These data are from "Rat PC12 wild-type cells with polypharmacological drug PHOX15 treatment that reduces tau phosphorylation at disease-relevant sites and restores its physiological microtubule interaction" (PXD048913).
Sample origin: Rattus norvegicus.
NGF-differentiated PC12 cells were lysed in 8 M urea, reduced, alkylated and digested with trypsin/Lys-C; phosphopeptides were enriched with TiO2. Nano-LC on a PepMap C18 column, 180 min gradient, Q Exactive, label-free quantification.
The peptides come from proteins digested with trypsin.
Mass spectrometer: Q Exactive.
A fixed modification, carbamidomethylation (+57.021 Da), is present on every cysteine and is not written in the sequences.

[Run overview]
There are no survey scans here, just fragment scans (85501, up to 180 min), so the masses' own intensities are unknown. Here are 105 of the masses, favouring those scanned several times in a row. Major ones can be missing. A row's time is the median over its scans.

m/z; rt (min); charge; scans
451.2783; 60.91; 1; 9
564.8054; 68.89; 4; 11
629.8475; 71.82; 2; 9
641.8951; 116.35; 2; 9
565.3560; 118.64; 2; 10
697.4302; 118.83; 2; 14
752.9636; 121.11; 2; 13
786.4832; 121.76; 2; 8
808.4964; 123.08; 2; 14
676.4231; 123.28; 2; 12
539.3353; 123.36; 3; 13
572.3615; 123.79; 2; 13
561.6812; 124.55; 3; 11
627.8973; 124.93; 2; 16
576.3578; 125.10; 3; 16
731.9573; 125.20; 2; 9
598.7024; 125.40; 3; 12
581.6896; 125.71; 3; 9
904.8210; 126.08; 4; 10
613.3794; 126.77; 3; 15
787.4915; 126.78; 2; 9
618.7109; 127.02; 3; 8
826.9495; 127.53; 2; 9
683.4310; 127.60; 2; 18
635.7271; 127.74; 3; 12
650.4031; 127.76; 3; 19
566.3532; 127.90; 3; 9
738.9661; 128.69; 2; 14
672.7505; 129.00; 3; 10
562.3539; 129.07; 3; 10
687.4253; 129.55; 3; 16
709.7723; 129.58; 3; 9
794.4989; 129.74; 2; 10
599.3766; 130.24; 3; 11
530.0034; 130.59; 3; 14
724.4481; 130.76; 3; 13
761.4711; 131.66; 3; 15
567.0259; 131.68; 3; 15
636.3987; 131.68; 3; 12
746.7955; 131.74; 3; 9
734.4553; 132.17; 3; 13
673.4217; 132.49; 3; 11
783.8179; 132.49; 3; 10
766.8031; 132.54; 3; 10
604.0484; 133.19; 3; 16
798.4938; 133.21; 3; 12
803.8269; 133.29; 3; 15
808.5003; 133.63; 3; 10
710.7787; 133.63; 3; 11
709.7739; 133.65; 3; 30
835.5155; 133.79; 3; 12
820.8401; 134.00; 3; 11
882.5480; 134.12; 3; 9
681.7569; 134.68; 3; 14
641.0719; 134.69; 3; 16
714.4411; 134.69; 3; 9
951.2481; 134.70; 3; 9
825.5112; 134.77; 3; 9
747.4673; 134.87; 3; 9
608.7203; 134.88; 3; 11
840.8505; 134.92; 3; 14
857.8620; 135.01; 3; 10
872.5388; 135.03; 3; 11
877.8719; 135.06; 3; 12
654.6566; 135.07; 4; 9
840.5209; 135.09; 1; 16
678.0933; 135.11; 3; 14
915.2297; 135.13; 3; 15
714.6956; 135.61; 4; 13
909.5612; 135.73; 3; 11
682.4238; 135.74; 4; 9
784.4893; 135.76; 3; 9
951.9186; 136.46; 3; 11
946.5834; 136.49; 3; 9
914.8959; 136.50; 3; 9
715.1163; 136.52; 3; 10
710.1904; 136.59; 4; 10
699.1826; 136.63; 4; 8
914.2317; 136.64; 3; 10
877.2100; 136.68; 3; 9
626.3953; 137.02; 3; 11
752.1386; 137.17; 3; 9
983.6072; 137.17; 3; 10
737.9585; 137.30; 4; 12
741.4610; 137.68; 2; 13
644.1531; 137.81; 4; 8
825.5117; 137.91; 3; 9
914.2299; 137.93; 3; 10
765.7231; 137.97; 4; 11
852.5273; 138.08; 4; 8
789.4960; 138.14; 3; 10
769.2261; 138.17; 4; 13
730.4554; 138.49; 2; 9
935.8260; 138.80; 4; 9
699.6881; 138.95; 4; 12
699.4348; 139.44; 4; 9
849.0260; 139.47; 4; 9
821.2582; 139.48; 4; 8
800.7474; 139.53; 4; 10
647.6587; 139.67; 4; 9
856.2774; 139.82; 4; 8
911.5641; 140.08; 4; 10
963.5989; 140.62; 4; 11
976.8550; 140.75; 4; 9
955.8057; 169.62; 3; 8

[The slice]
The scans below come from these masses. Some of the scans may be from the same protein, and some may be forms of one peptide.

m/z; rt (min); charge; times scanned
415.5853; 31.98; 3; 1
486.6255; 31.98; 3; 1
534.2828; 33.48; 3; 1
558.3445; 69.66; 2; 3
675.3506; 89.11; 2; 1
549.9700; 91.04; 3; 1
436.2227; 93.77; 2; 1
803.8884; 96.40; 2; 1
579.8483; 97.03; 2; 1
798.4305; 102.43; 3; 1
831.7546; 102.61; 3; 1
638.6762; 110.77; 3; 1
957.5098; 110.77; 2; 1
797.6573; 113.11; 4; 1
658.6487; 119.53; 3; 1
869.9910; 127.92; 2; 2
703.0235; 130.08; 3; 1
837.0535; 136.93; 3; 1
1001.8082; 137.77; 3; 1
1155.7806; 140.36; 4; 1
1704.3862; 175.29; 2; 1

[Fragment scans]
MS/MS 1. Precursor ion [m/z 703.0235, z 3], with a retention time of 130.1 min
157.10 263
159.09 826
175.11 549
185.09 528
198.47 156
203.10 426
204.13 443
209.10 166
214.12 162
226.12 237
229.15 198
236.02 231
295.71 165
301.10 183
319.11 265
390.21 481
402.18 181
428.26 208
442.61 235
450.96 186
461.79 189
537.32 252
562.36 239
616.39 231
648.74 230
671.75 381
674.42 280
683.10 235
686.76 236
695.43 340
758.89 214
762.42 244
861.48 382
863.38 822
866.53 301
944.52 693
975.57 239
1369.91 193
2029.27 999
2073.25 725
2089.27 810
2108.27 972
Rank 1: TTTTSVQDEFMHLLLWGK
Probability: 90%
Labelled peaks:
m/z 159.09: Imm-W
m/z 175.11: a2
m/z 185.09: b2-H2O
m/z 203.10: b2
m/z 204.13: y2
m/z 390.21: y3
m/z 616.39: y5
m/z 758.89: y12++
m/z 866.53: y7

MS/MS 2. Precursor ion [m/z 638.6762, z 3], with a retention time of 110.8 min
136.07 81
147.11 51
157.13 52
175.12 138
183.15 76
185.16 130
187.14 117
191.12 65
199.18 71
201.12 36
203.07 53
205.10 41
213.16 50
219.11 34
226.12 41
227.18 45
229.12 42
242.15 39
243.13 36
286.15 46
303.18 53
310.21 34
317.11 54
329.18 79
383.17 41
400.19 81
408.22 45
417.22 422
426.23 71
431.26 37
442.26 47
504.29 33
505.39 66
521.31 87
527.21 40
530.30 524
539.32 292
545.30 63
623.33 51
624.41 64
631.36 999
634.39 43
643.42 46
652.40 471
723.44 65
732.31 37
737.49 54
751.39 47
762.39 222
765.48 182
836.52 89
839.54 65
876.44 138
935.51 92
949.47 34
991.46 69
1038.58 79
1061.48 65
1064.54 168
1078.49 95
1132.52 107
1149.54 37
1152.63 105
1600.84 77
Rank 1: IPLSQLLASDNMTINQR
Probability: 98%
Labelled peaks:
m/z 175.12: y1
m/z 183.15: a2
m/z 199.18: LL-CO internal
m/z 201.12: LS internal
m/z 203.07: SD internal
m/z 227.18: LL internal
m/z 242.15: QL internal
m/z 286.15: y2-NH3
m/z 303.18: y2
m/z 317.11: SDN internal
m/z 329.18: LSQ internal
m/z 400.19: y3-NH3
m/z 417.22: y3
m/z 426.23: PLSQ internal
m/z 442.26: LSQL internal
m/z 521.31: b5-H2O
m/z 530.30: y4
m/z 539.32: b5
m/z 631.36: y5
m/z 634.39: b6-H2O
m/z 652.40: b6
m/z 737.49: a7
m/z 762.39: y6
m/z 765.48: b7
m/z 836.52: b8
m/z 876.44: y7
m/z 991.46: y8
m/z 1038.58: b10
m/z 1061.48: y9-NH3
m/z 1078.49: y9
m/z 1132.52: y10-NH3
m/z 1149.54: y10
m/z 1152.63: b11
Likely also present: NELHNLLDKPQLQGIPVLVLGNK, charge 4, m/z 638.87; its peaks: y1 147.11, y4 431.26, y8 839.54, b8 949.47, b14 1600.84

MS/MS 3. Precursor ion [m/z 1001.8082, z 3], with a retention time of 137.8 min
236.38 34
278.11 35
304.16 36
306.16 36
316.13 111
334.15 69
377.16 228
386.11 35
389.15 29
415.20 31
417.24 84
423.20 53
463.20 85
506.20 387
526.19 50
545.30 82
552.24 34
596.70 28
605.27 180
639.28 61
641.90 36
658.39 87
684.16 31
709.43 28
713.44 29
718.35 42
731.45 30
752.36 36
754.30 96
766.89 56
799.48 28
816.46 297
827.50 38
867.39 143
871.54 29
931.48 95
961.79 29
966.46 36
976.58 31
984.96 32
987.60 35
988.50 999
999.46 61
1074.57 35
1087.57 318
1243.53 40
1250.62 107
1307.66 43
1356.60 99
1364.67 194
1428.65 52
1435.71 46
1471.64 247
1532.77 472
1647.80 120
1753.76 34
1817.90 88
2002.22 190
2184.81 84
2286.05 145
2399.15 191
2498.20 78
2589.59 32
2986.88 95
Rank 1: [+43.0058]-FWEVISDEHGIDPAGGYVGDSALQLER
Probability: 85%
Alternatives: anything else (prob. 15%)
Labelled peaks:
m/z 278.11: GGY internal
m/z 304.16: y2
m/z 316.13: WE internal
m/z 377.16: b2
m/z 415.20: WEV internal
m/z 417.24: y3
m/z 423.20: HGID internal
m/z 506.20: b3
m/z 545.30: y4
m/z 605.27: b4
m/z 658.39: y5
m/z 718.35: b5
m/z 766.89: y15++
m/z 816.46: y7
m/z 931.48: y8
m/z 988.50: y9
m/z 999.46: b18-H2O++
m/z 1087.57: y10
m/z 1243.53: b10
m/z 1250.62: y11
m/z 1307.66: y12
m/z 1356.60: b11
m/z 1364.67: y13
m/z 1435.71: y14
m/z 1471.64: b12
m/z 1532.77: y15
m/z 1647.80: y16
m/z 1753.76: b16
m/z 1817.90: y18
m/z 2286.05: y22
m/z 2399.15: y23
m/z 2498.20: y24

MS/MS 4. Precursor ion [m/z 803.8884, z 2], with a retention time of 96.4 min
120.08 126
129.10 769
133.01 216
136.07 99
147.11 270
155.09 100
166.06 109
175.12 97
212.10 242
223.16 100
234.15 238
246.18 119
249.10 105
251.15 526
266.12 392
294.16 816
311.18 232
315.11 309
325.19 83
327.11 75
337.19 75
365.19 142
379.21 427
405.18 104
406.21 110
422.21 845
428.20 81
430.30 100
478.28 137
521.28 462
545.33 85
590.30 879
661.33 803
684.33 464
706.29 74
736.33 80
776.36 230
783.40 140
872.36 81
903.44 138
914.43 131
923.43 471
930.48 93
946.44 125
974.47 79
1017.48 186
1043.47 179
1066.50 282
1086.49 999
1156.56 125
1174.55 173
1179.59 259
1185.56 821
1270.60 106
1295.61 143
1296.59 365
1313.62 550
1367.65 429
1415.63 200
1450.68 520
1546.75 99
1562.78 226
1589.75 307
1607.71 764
Rank 1: [+43.0058]-LHQVYFDAPSCVK
Probability: 85%
Alternatives: anything else (prob. 15%)
Labelled peaks:
m/z 120.08: Imm-F
m/z 129.10: a1
m/z 136.07: Imm-Y
m/z 147.11: y1
m/z 246.18: y2
m/z 266.12: HQ internal
m/z 294.16: b2
m/z 365.19: HQV internal
m/z 405.18: b3-NH3
m/z 406.21: y3
m/z 422.21: b3
m/z 521.28: b4
m/z 590.30: y5
m/z 661.33: y6
m/z 776.36: y7
m/z 923.43: y8
m/z 946.44: b7
m/z 1017.48: b8
m/z 1086.49: y9
m/z 1185.56: y10
m/z 1295.61: y11-H2O
m/z 1296.59: y11-NH3
m/z 1313.62: y11
m/z 1450.68: y12

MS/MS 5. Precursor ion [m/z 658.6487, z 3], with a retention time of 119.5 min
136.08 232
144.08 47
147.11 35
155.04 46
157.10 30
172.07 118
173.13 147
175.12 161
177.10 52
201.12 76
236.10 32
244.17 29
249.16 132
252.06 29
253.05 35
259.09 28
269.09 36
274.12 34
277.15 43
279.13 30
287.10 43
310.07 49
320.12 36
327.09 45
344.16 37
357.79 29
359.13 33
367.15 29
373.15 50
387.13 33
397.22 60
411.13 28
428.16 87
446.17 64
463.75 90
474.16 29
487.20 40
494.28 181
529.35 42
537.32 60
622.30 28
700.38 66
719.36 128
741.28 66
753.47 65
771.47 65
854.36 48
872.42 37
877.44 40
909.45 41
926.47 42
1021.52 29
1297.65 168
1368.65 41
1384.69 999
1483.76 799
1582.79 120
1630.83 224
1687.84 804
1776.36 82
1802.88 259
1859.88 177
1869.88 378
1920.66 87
Rank 1: NGDGFVSLEEFLGDYRR
Probability: 99%
Labelled peaks:
m/z 136.08: Imm-Y
m/z 144.08: a2
m/z 155.04: b2-NH3
m/z 172.07: b2
m/z 173.13: SL-CO internal
m/z 175.12: y1
m/z 201.12: SL internal
m/z 259.09: EE internal
m/z 269.09: b3-H2O
m/z 287.10: b3
m/z 320.12: DGF internal
m/z 327.09: b4-NH3
m/z 463.75: y7++
m/z 474.16: b5-NH3
m/z 494.28: y3
m/z 909.45: y7-NH3
m/z 926.47: y7
m/z 1297.65: y10
m/z 1384.69: y11
m/z 1483.76: y12
m/z 1630.83: y13
m/z 1687.84: y14
m/z 1802.88: y15
m/z 1859.88: y16

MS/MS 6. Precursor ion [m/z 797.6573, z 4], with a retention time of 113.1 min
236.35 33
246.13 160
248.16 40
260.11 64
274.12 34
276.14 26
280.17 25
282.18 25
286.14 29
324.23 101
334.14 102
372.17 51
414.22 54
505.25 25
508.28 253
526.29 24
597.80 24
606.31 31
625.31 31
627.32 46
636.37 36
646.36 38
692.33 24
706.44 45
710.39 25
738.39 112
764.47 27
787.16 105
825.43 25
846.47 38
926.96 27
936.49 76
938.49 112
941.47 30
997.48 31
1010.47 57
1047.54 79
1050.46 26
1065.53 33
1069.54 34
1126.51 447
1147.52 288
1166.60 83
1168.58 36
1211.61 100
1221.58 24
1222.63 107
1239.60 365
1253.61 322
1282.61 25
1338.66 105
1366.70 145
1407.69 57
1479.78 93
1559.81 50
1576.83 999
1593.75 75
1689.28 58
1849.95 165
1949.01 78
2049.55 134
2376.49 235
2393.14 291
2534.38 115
Rank 1: IYHPNISEDGLVCLPLISTENWKPYTK
Probability: 99%
Labelled peaks:
m/z 246.13: y4-NH3++
m/z 248.16: y2
m/z 260.11: VC internal
m/z 274.12: CL internal
m/z 286.14: DGL internal
m/z 324.23: LPL internal
m/z 414.22: b3
m/z 508.28: y4
m/z 526.29: y13+++
m/z 625.31: b5
m/z 627.32: y10++
m/z 636.37: y5
m/z 738.39: b6
m/z 825.43: b7
m/z 936.49: y7
m/z 1047.54: y8-H2O
m/z 1065.53: y8
m/z 1126.51: b10
m/z 1166.60: y9
m/z 1221.58: b11-H2O
m/z 1239.60: b11
m/z 1253.61: y10
m/z 1338.66: b12
m/z 1366.70: y11
m/z 1479.78: y12
m/z 1559.81: y13-NH3
m/z 1576.83: y13
m/z 1593.75: b14-H2O
m/z 1849.95: y15
m/z 1949.01: y16

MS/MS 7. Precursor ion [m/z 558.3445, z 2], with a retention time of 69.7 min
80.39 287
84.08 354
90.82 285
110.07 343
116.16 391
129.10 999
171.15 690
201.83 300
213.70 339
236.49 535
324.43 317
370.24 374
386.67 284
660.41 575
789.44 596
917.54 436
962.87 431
Rank 1: VVKEPLGFVK
Probability: 90%
Labelled peaks:
m/z 84.08: Imm-K-NH3
m/z 129.10: y1-H2O
m/z 171.15: a2
m/z 660.41: y6
m/z 789.44: y7
m/z 917.54: y8

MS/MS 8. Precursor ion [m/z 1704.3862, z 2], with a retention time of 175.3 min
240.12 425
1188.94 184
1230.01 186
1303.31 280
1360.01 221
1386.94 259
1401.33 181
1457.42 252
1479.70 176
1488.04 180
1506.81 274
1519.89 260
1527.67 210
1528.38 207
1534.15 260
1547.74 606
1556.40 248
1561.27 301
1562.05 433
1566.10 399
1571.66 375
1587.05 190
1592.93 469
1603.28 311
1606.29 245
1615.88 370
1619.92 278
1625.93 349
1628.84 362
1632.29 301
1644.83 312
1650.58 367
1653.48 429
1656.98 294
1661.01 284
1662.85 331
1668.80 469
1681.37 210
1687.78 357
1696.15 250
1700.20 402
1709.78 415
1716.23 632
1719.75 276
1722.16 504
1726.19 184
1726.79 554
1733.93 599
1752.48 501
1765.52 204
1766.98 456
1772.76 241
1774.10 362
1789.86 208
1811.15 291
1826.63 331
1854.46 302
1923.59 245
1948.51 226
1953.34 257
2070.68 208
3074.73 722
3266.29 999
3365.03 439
Rank 1: unknown

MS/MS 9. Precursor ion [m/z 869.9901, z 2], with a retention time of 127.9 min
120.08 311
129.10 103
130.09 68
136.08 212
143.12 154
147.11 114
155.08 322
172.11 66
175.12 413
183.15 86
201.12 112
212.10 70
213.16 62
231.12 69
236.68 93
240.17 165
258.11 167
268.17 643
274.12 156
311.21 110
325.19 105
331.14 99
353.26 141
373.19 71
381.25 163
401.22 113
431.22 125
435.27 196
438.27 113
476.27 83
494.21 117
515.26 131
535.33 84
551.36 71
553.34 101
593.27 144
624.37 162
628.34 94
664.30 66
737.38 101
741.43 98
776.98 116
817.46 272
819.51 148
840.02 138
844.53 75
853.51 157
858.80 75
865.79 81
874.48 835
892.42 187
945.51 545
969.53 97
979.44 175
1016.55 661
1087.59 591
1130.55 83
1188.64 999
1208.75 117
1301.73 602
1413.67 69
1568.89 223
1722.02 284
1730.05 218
Rank 1: VAPGILTAAAGPVADLFR
Probability: 90%
Labelled peaks:
m/z 120.08: Imm-F
m/z 143.12: a2
m/z 155.08: PG internal
m/z 175.12: y1
m/z 240.17: a3
m/z 268.17: b3
m/z 325.19: b4
m/z 381.25: PGIL internal
m/z 435.27: y3
m/z 438.27: b5
m/z 551.36: b6
m/z 817.46: y7
m/z 874.48: y8
m/z 945.51: y9
m/z 1016.55: y10
m/z 1087.59: y11
m/z 1188.64: y12
m/z 1301.73: y13
m/z 1568.89: y16

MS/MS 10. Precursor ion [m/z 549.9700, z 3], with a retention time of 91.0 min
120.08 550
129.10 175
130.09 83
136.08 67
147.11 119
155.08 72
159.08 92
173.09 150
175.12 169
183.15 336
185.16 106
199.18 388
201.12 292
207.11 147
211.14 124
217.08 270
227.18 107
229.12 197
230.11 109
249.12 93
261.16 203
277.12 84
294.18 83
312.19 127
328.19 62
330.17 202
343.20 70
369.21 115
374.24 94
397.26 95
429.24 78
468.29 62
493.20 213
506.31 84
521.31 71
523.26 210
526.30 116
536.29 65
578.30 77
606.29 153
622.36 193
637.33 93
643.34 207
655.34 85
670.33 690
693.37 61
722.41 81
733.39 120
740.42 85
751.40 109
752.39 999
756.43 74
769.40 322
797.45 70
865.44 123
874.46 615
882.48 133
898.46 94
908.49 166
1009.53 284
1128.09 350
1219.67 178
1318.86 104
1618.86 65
Rank 1: LDVTPLTGVPEEHIK
Probability: 99%
Labelled peaks:
m/z 129.10: y1-H2O
m/z 130.09: y1-NH3
m/z 147.11: y1
m/z 201.12: a2
m/z 229.12: b2
m/z 294.18: TPL-H2O internal
m/z 312.19: TPL internal
m/z 328.19: b3
m/z 369.21: PLTG internal
m/z 397.26: y3
m/z 429.24: b4
m/z 493.20: PEEH internal
m/z 526.30: b5
m/z 606.29: PEEHI internal
m/z 637.33: y5-H2O
m/z 655.34: y5
m/z 722.41: b7-H2O
m/z 740.42: b7
m/z 751.40: b14++
m/z 752.39: y6
m/z 797.45: b8
m/z 908.49: y8
m/z 1009.53: y9
m/z 1219.67: y11
Likely also present: TDLVFGQYR, charge 2, m/z 549.78; its peaks: y1 175.12, b2 217.08, b3 330.17, y4 523.26, y5 670.33, y6 769.40, y7 882.48

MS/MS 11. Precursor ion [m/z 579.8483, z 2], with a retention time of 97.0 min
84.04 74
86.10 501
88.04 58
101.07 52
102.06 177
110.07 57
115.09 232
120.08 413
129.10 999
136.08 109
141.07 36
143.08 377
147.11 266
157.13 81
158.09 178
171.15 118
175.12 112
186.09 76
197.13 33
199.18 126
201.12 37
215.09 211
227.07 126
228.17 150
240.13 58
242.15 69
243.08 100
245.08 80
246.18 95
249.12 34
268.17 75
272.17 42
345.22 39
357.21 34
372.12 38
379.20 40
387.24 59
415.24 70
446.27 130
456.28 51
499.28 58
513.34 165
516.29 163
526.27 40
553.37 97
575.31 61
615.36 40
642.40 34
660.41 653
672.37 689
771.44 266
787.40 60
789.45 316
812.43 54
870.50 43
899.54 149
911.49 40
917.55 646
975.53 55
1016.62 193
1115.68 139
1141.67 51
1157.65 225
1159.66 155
Against scan 7, this peptide measures about 43.01 Da heavier. Recurring here: scan 7's y6, y7 and y8.
Rank 1: [+43.0058]-VVKEPLGFVK
Probability: 90%
Labelled peaks:
m/z 84.04: Imm-E-H2O
m/z 86.10: Imm-L/I
m/z 102.06: Imm-E
m/z 115.09: a1
m/z 120.08: Imm-F
m/z 129.10: y1-H2O
m/z 143.08: b1
m/z 147.11: y1
m/z 228.17: y2-H2O
m/z 242.15: b2
m/z 246.18: y2
m/z 268.17: PLG internal
m/z 357.21: VKE internal
m/z 415.24: PLGF internal
m/z 499.28: b4
m/z 660.41: y6
m/z 771.44: y7-H2O
m/z 789.45: y7
m/z 899.54: y8-H2O
m/z 917.55: y8
m/z 1016.62: y9

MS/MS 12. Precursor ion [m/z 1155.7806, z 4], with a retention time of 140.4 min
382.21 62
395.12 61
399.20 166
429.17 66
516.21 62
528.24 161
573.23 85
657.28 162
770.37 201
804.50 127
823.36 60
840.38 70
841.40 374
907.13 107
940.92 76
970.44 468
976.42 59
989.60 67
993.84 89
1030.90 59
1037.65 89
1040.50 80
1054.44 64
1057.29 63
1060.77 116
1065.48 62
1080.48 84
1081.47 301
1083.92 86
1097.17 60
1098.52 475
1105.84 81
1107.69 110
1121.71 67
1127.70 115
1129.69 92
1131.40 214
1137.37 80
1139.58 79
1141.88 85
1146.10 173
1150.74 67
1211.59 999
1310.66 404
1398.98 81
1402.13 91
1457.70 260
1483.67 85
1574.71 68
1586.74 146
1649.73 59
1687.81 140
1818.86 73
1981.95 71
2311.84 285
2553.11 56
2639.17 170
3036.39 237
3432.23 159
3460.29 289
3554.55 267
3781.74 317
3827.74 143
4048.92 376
Rank 1: ANQDSGPGLNLEEFIAFEHPEEVDYMTEFVIQEALEEHDK
Probability: 90%
Labelled peaks:
m/z 382.21: PGLN internal
m/z 399.20: y3
m/z 429.17: b4
m/z 516.21: b5
m/z 528.24: y4
m/z 573.23: b6
m/z 657.28: y5
m/z 770.37: y6
m/z 823.36: b9-NH3
m/z 840.38: b9
m/z 841.40: y7
m/z 970.44: y8
m/z 1080.48: y9-H2O
m/z 1081.47: y9-NH3
m/z 1098.52: y9
m/z 1211.59: y10
m/z 1310.66: y11
m/z 1457.70: y12
m/z 1574.71: y26++
m/z 1586.74: y13
m/z 1687.81: y14
m/z 1818.86: y15
m/z 1981.95: y16
m/z 2639.17: b24

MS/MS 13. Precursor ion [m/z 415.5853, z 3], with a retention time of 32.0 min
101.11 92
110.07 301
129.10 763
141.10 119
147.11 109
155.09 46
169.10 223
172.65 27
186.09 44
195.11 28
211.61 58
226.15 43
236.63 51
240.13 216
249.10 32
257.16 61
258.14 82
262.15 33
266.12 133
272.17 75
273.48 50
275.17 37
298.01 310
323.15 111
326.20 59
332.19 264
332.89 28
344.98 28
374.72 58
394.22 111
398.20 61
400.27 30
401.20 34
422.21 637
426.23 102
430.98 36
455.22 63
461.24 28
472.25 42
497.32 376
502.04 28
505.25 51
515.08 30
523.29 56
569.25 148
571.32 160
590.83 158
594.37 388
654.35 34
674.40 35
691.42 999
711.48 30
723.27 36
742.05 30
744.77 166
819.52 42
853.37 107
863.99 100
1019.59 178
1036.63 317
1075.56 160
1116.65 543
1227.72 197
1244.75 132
Rank 1: KPAEKPPPKPR
Probability: 99%
Labelled peaks:
m/z 101.11: a1
m/z 226.15: b2
m/z 272.17: y2
m/z 326.20: b6++
m/z 374.72: b7++
m/z 400.27: y3
m/z 426.23: b4
m/z 497.32: y4
m/z 523.29: PAEKP internal
m/z 594.37: y5
m/z 674.40: y6-NH3
m/z 691.42: y6
m/z 819.52: y7
m/z 1019.59: y9
m/z 1116.65: y10
m/z 1244.75: precursor

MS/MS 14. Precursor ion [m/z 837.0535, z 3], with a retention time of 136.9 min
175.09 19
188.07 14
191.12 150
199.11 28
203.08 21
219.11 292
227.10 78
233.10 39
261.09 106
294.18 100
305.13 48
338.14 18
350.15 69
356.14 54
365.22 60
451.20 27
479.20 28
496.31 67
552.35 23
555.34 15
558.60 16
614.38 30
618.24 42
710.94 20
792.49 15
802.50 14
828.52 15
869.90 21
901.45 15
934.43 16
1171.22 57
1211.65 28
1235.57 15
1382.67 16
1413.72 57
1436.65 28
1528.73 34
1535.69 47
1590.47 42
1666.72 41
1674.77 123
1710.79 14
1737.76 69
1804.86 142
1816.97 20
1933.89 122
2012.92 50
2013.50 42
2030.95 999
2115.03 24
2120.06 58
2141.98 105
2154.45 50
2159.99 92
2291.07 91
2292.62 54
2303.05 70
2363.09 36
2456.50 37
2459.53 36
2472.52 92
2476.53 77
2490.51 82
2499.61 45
Rank 1: FAMEPEEFDSDALREFVMAFK
Probability: 99%
Labelled peaks:
m/z 175.09: AM-CO internal
m/z 191.12: a2
m/z 199.11: EP-CO internal
m/z 203.08: AM internal
m/z 219.11: b2
m/z 227.10: EP internal
m/z 233.10: ME-CO internal
m/z 261.09: ME internal
m/z 294.18: y2
m/z 338.14: EPE-H2O internal
m/z 350.15: b3
m/z 356.14: EPE internal
m/z 365.22: y3
m/z 451.20: a4
m/z 479.20: b4
m/z 618.24: PEEFD internal
m/z 1413.72: y12
m/z 1528.73: y13
m/z 1804.86: y15
m/z 1933.89: y16
m/z 2030.95: y17
m/z 2141.98: y18-H2O
m/z 2159.99: y18

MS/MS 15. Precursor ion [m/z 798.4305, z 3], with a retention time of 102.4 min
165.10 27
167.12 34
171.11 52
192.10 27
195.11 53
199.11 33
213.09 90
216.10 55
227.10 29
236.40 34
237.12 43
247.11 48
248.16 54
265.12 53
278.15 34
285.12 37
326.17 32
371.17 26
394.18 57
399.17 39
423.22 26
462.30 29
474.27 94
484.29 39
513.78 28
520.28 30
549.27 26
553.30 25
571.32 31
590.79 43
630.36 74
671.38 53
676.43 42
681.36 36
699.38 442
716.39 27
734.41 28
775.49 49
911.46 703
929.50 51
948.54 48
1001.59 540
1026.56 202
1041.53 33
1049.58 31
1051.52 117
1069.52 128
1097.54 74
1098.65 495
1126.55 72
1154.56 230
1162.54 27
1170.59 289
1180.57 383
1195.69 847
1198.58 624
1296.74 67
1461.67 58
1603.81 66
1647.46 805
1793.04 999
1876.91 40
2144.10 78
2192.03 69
Rank 1: VREVSQPDWTPPPEVTLTLTK
Probability: 99%
Labelled peaks:
m/z 167.12: PP-CO internal
m/z 171.11: TP-CO internal
m/z 195.11: PP internal
m/z 199.11: TP internal
m/z 213.09: PD internal
m/z 216.10: SQ internal
m/z 227.10: PE internal
m/z 248.16: y2
m/z 326.17: PEV internal
m/z 399.17: PDW internal
m/z 423.22: PPEV internal
m/z 462.30: y4
m/z 484.29: b4
m/z 520.28: PPPEV internal
m/z 549.27: b9++
m/z 553.30: b5-H2O
m/z 571.32: b5
m/z 590.79: b10-H2O++
m/z 671.38: a6
m/z 676.43: y6
m/z 681.36: b6-H2O
m/z 699.38: b6
m/z 775.49: y7
m/z 911.46: b8
m/z 1001.59: y9
m/z 1097.54: b9
m/z 1098.65: y10
m/z 1170.59: a10
m/z 1180.57: b10-H2O
m/z 1195.69: y11
m/z 1198.58: b10
m/z 1296.74: y12

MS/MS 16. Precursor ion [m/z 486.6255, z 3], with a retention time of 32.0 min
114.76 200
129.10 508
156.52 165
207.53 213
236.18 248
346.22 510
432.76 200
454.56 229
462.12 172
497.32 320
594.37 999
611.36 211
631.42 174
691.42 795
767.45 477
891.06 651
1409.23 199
Against scan 13, the neutral mass is about 213.12 Da heavier. The peaks in common include that scan's y4, y5 and y6. Shifted by that mass, divided by the ion's charge: scan 13's b6++ to 432.76 (b8++ here).
Rank 1: GRKPAEKPPPKPR
Probability: 90%
Labelled peaks:
m/z 346.22: y6++
m/z 432.76: b8++
m/z 497.32: y4
m/z 594.37: y5
m/z 691.42: y6
m/z 767.45: b7

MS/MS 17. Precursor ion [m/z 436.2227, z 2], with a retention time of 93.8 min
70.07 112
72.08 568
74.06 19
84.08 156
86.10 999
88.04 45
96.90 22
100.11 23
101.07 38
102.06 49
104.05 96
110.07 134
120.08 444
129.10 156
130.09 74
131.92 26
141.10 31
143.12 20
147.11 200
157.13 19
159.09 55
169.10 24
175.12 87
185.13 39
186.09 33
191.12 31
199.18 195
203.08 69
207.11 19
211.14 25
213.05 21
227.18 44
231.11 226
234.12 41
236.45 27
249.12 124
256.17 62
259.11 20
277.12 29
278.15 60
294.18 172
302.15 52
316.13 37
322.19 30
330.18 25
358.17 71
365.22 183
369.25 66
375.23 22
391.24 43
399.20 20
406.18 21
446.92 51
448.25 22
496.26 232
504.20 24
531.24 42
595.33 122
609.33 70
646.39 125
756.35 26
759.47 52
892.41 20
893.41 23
Rank 1: EFVMAFK
Probability: 99%
Labelled peaks:
m/z 72.08: Imm-V
m/z 84.08: Imm-K-NH3
m/z 102.06: a1
m/z 104.05: Imm-M
m/z 120.08: Imm-F
m/z 129.10: y1-H2O
m/z 130.09: y1-NH3
m/z 147.11: y1
m/z 249.12: a2
m/z 259.11: b2-H2O
m/z 277.12: b2
m/z 294.18: y2
m/z 302.15: VMA internal
m/z 358.17: b3-H2O
m/z 365.22: y3
m/z 496.26: y4
m/z 595.33: y5

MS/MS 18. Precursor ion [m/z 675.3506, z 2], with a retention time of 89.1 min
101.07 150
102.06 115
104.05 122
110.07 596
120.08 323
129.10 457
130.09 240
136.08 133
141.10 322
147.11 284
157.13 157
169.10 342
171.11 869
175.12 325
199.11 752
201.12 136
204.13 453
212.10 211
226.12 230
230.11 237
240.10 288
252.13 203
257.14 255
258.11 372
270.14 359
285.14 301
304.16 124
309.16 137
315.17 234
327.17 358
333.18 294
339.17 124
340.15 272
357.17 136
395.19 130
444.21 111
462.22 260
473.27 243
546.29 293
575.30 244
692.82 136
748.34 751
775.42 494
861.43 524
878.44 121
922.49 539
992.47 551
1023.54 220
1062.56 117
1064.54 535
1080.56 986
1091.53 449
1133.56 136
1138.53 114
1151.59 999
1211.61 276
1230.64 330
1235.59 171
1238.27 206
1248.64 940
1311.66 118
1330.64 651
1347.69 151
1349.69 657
Rank 1: TPAGTFVTLEEGK
Probability: 99%
Labelled peaks:
m/z 102.06: Imm-E
m/z 120.08: Imm-F
m/z 129.10: y1-H2O
m/z 130.09: y1-NH3
m/z 141.10: PA-CO internal
m/z 147.11: y1
m/z 169.10: PA internal
m/z 171.11: a2
m/z 199.11: b2
m/z 201.12: VT internal
m/z 204.13: y2
m/z 212.10: AGT-H2O internal
m/z 226.12: PAG internal
m/z 230.11: AGT internal
m/z 252.13: b3-H2O
m/z 270.14: b3
m/z 309.16: b4-H2O
m/z 315.17: y3-H2O
m/z 327.17: b4
m/z 333.18: y3
m/z 444.21: y4-H2O
m/z 462.22: y4
m/z 575.30: y5
m/z 775.42: y7
m/z 922.49: y8
m/z 1023.54: y9
m/z 1080.56: y10
m/z 1151.59: y11
m/z 1230.64: y12-H2O
m/z 1248.64: y12
m/z 1349.69: precursor
Likely also present: QEVMISDLEER, charge 2, m/z 674.82; its peaks: y1 175.12, b2 258.11, y2 304.16, b3 357.17, y4 546.29, y6 748.34, y7 861.43, y8 992.47, y9 1091.53

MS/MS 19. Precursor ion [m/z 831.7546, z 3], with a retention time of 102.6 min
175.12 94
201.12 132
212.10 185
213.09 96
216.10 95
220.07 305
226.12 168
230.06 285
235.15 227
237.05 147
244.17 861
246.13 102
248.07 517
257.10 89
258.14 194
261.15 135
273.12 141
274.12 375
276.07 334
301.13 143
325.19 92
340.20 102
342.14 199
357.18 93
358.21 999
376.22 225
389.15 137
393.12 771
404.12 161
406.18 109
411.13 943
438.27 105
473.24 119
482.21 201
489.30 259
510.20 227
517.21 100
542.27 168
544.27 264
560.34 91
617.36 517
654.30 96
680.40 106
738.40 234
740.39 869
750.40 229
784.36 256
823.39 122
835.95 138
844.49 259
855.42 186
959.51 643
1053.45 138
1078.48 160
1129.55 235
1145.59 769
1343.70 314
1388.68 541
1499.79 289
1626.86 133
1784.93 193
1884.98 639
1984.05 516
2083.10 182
Rank 1: CSYVVTNGLGVNVFKDPVADPNK
Probability: 99%
Labelled peaks:
m/z 201.12: VT internal
m/z 212.10: PN internal
m/z 213.09: DP internal
m/z 216.10: TN internal
m/z 220.07: a2
m/z 230.06: b2-H2O
m/z 248.07: b2
m/z 261.15: y2
m/z 273.12: TNG internal
m/z 340.20: y3-H2O
m/z 358.21: y3
m/z 393.12: b3-H2O
m/z 411.13: b3
m/z 473.24: y4
m/z 482.21: a4
m/z 510.20: b4
m/z 544.27: y5
m/z 740.39: y7
m/z 750.40: y14++
m/z 855.42: y8
m/z 1343.70: y12
m/z 1499.79: y14
m/z 1884.98: y18
m/z 1984.05: y19
Likely also present: ICDQWDNLGALTQK, charge 2, m/z 831.40; its peaks: b2 274.12, y3 376.22, b3 389.15, y4 489.30, b4 517.21, y5 560.34, y6 617.36, y8 844.49, y9 959.51, y10 1145.59, y12 1388.68

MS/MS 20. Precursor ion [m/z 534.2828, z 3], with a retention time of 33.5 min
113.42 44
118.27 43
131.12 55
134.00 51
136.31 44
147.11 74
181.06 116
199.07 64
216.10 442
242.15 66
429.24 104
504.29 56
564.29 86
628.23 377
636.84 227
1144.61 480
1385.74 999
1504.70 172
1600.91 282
Rank 1: SQLQGSESARKPGQK
Probability: 90%
Labelled peaks:
m/z 147.11: y1
m/z 199.07: b2-NH3
m/z 216.10: b2
m/z 242.15: QL internal
m/z 429.24: y4
m/z 564.29: y11-NH3++
m/z 636.84: y12++
m/z 1144.61: y11
m/z 1385.74: y13

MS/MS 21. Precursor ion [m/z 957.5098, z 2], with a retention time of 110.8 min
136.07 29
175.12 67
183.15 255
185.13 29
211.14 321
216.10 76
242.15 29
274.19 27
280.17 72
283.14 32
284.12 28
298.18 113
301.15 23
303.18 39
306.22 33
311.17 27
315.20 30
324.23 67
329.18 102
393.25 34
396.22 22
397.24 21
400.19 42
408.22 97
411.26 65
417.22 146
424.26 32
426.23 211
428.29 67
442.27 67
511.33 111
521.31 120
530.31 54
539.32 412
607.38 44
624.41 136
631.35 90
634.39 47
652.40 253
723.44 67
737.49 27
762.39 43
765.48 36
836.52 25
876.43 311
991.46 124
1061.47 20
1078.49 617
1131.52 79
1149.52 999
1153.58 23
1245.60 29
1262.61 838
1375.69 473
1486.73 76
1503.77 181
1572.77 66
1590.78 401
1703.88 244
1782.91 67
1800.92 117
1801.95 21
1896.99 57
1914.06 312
Same neutral mass as scan 2, in a different charge state and at about the same time. Recurring here: that scan's y3, y4, y5, y6, y7, y8, y9 and y10.
Rank 1: IPLSQLLASDNMTINQR
Probability: 99%
Labelled peaks:
m/z 175.12: y1
m/z 183.15: a2
m/z 185.13: LA internal
m/z 211.14: b2
m/z 216.10: SQ internal
m/z 242.15: QL internal
m/z 280.17: PLS-H2O internal
m/z 298.18: PLS internal
m/z 303.18: y2
m/z 306.22: b3-H2O
m/z 311.17: LSQ-H2O internal
m/z 324.23: b3
m/z 329.18: LSQ internal
m/z 393.25: b4-H2O
m/z 400.19: y3-NH3
m/z 411.26: b4
m/z 417.22: y3
m/z 426.23: PLSQ internal
m/z 442.27: LSQL internal
m/z 511.33: a5
m/z 521.31: b5-H2O
m/z 530.31: y4
m/z 539.32: b5
m/z 624.41: a6
m/z 631.35: y5
m/z 634.39: b6-H2O
m/z 652.40: b6
m/z 737.49: a7
m/z 762.39: y6
m/z 765.48: b7
m/z 836.52: b8
m/z 876.43: y7
m/z 991.46: y8
m/z 1061.47: y9-NH3
m/z 1078.49: y9
m/z 1131.52: y10-H2O
m/z 1149.52: y10
m/z 1245.60: y11-NH3
m/z 1262.61: y11
m/z 1375.69: y12
m/z 1486.73: y13-NH3
m/z 1503.77: y13
m/z 1572.77: y14-H2O
m/z 1590.78: y14
m/z 1703.88: y15
m/z 1782.91: y16-H2O
m/z 1800.92: y16

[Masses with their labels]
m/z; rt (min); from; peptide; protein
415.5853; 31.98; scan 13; KPAEKPPPKPR; Hdgfl2
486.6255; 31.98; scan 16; GRKPAEKPPPKPR; Hdgfl2
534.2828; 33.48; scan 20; SQLQGSESARKPGQK; Hdgfl2
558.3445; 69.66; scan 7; VVKEPLGFVK; Syp
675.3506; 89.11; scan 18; TPAGTFVTLEEGK; Nampt
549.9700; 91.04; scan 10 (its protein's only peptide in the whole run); LDVTPLTGVPEEHIK; Ndufs4 (rests on one peptide)
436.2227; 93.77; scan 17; EFVMAFK; Pdia4
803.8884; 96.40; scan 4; [+43.0058]-LHQVYFDAPSCVK; Syp
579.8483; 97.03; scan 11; [+43.0058]-VVKEPLGFVK; Syp
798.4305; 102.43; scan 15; VREVSQPDWTPPPEVTLTLTK; Pdia4
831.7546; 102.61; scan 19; CSYVVTNGLGVNVFKDPVADPNK; Nampt
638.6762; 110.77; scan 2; IPLSQLLASDNMTINQR; Esyt2
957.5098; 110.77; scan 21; IPLSQLLASDNMTINQR; Esyt2
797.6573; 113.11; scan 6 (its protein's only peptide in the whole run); IYHPNISEDGLVCLPLISTENWKPYTK; Ube2l6 (rests on one peptide)
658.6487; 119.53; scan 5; NGDGFVSLEEFLGDYRR; Rcn2
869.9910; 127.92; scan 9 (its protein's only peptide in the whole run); VAPGILTAAAGPVADLFR; Reps2 (rests on one peptide)
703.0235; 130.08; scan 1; TTTTSVQDEFMHLLLWGK; Anapc4
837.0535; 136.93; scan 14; FAMEPEEFDSDALREFVMAFK; a variant or close relative of Pdia4
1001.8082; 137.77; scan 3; [+43.0058]-FWEVISDEHGIDPAGGYVGDSALQLER; Tubb6
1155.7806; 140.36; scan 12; ANQDSGPGLNLEEFIAFEHPEEVDYMTEFVIQEALEEHDK; Rcn2
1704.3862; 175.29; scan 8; unknown; -

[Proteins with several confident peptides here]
- Scans 4, 7 and 11: 2 peptides of Synaptophysin (Syp, P07825). These scans cover residues 15-24 and 71-83 of its 307 residues.
- Scans 5 and 12: 2 peptides of Reticulocalbin-2 (Rcn2, Q62703). These scans cover residues 164-220 of its 320 residues.
- Scans 13, 16 and 20: 3 peptides of Hepatoma-derived growth factor-related protein 2 (Hdgfl2, Q925G1). These scans cover residues 278-290 and 412-426 of its 669 residues.
- Scans 14, 15 and 17: 3 peptides of Protein disulfide-isomerase A4 (Pdia4, P38659) or of its close relatives.
- Scans 18 and 19: 2 peptides of Nicotinamide phosphoribosyltransferase (Nampt, Q80Z29). These scans cover residues 401-423 and 435-447 of its 491 residues.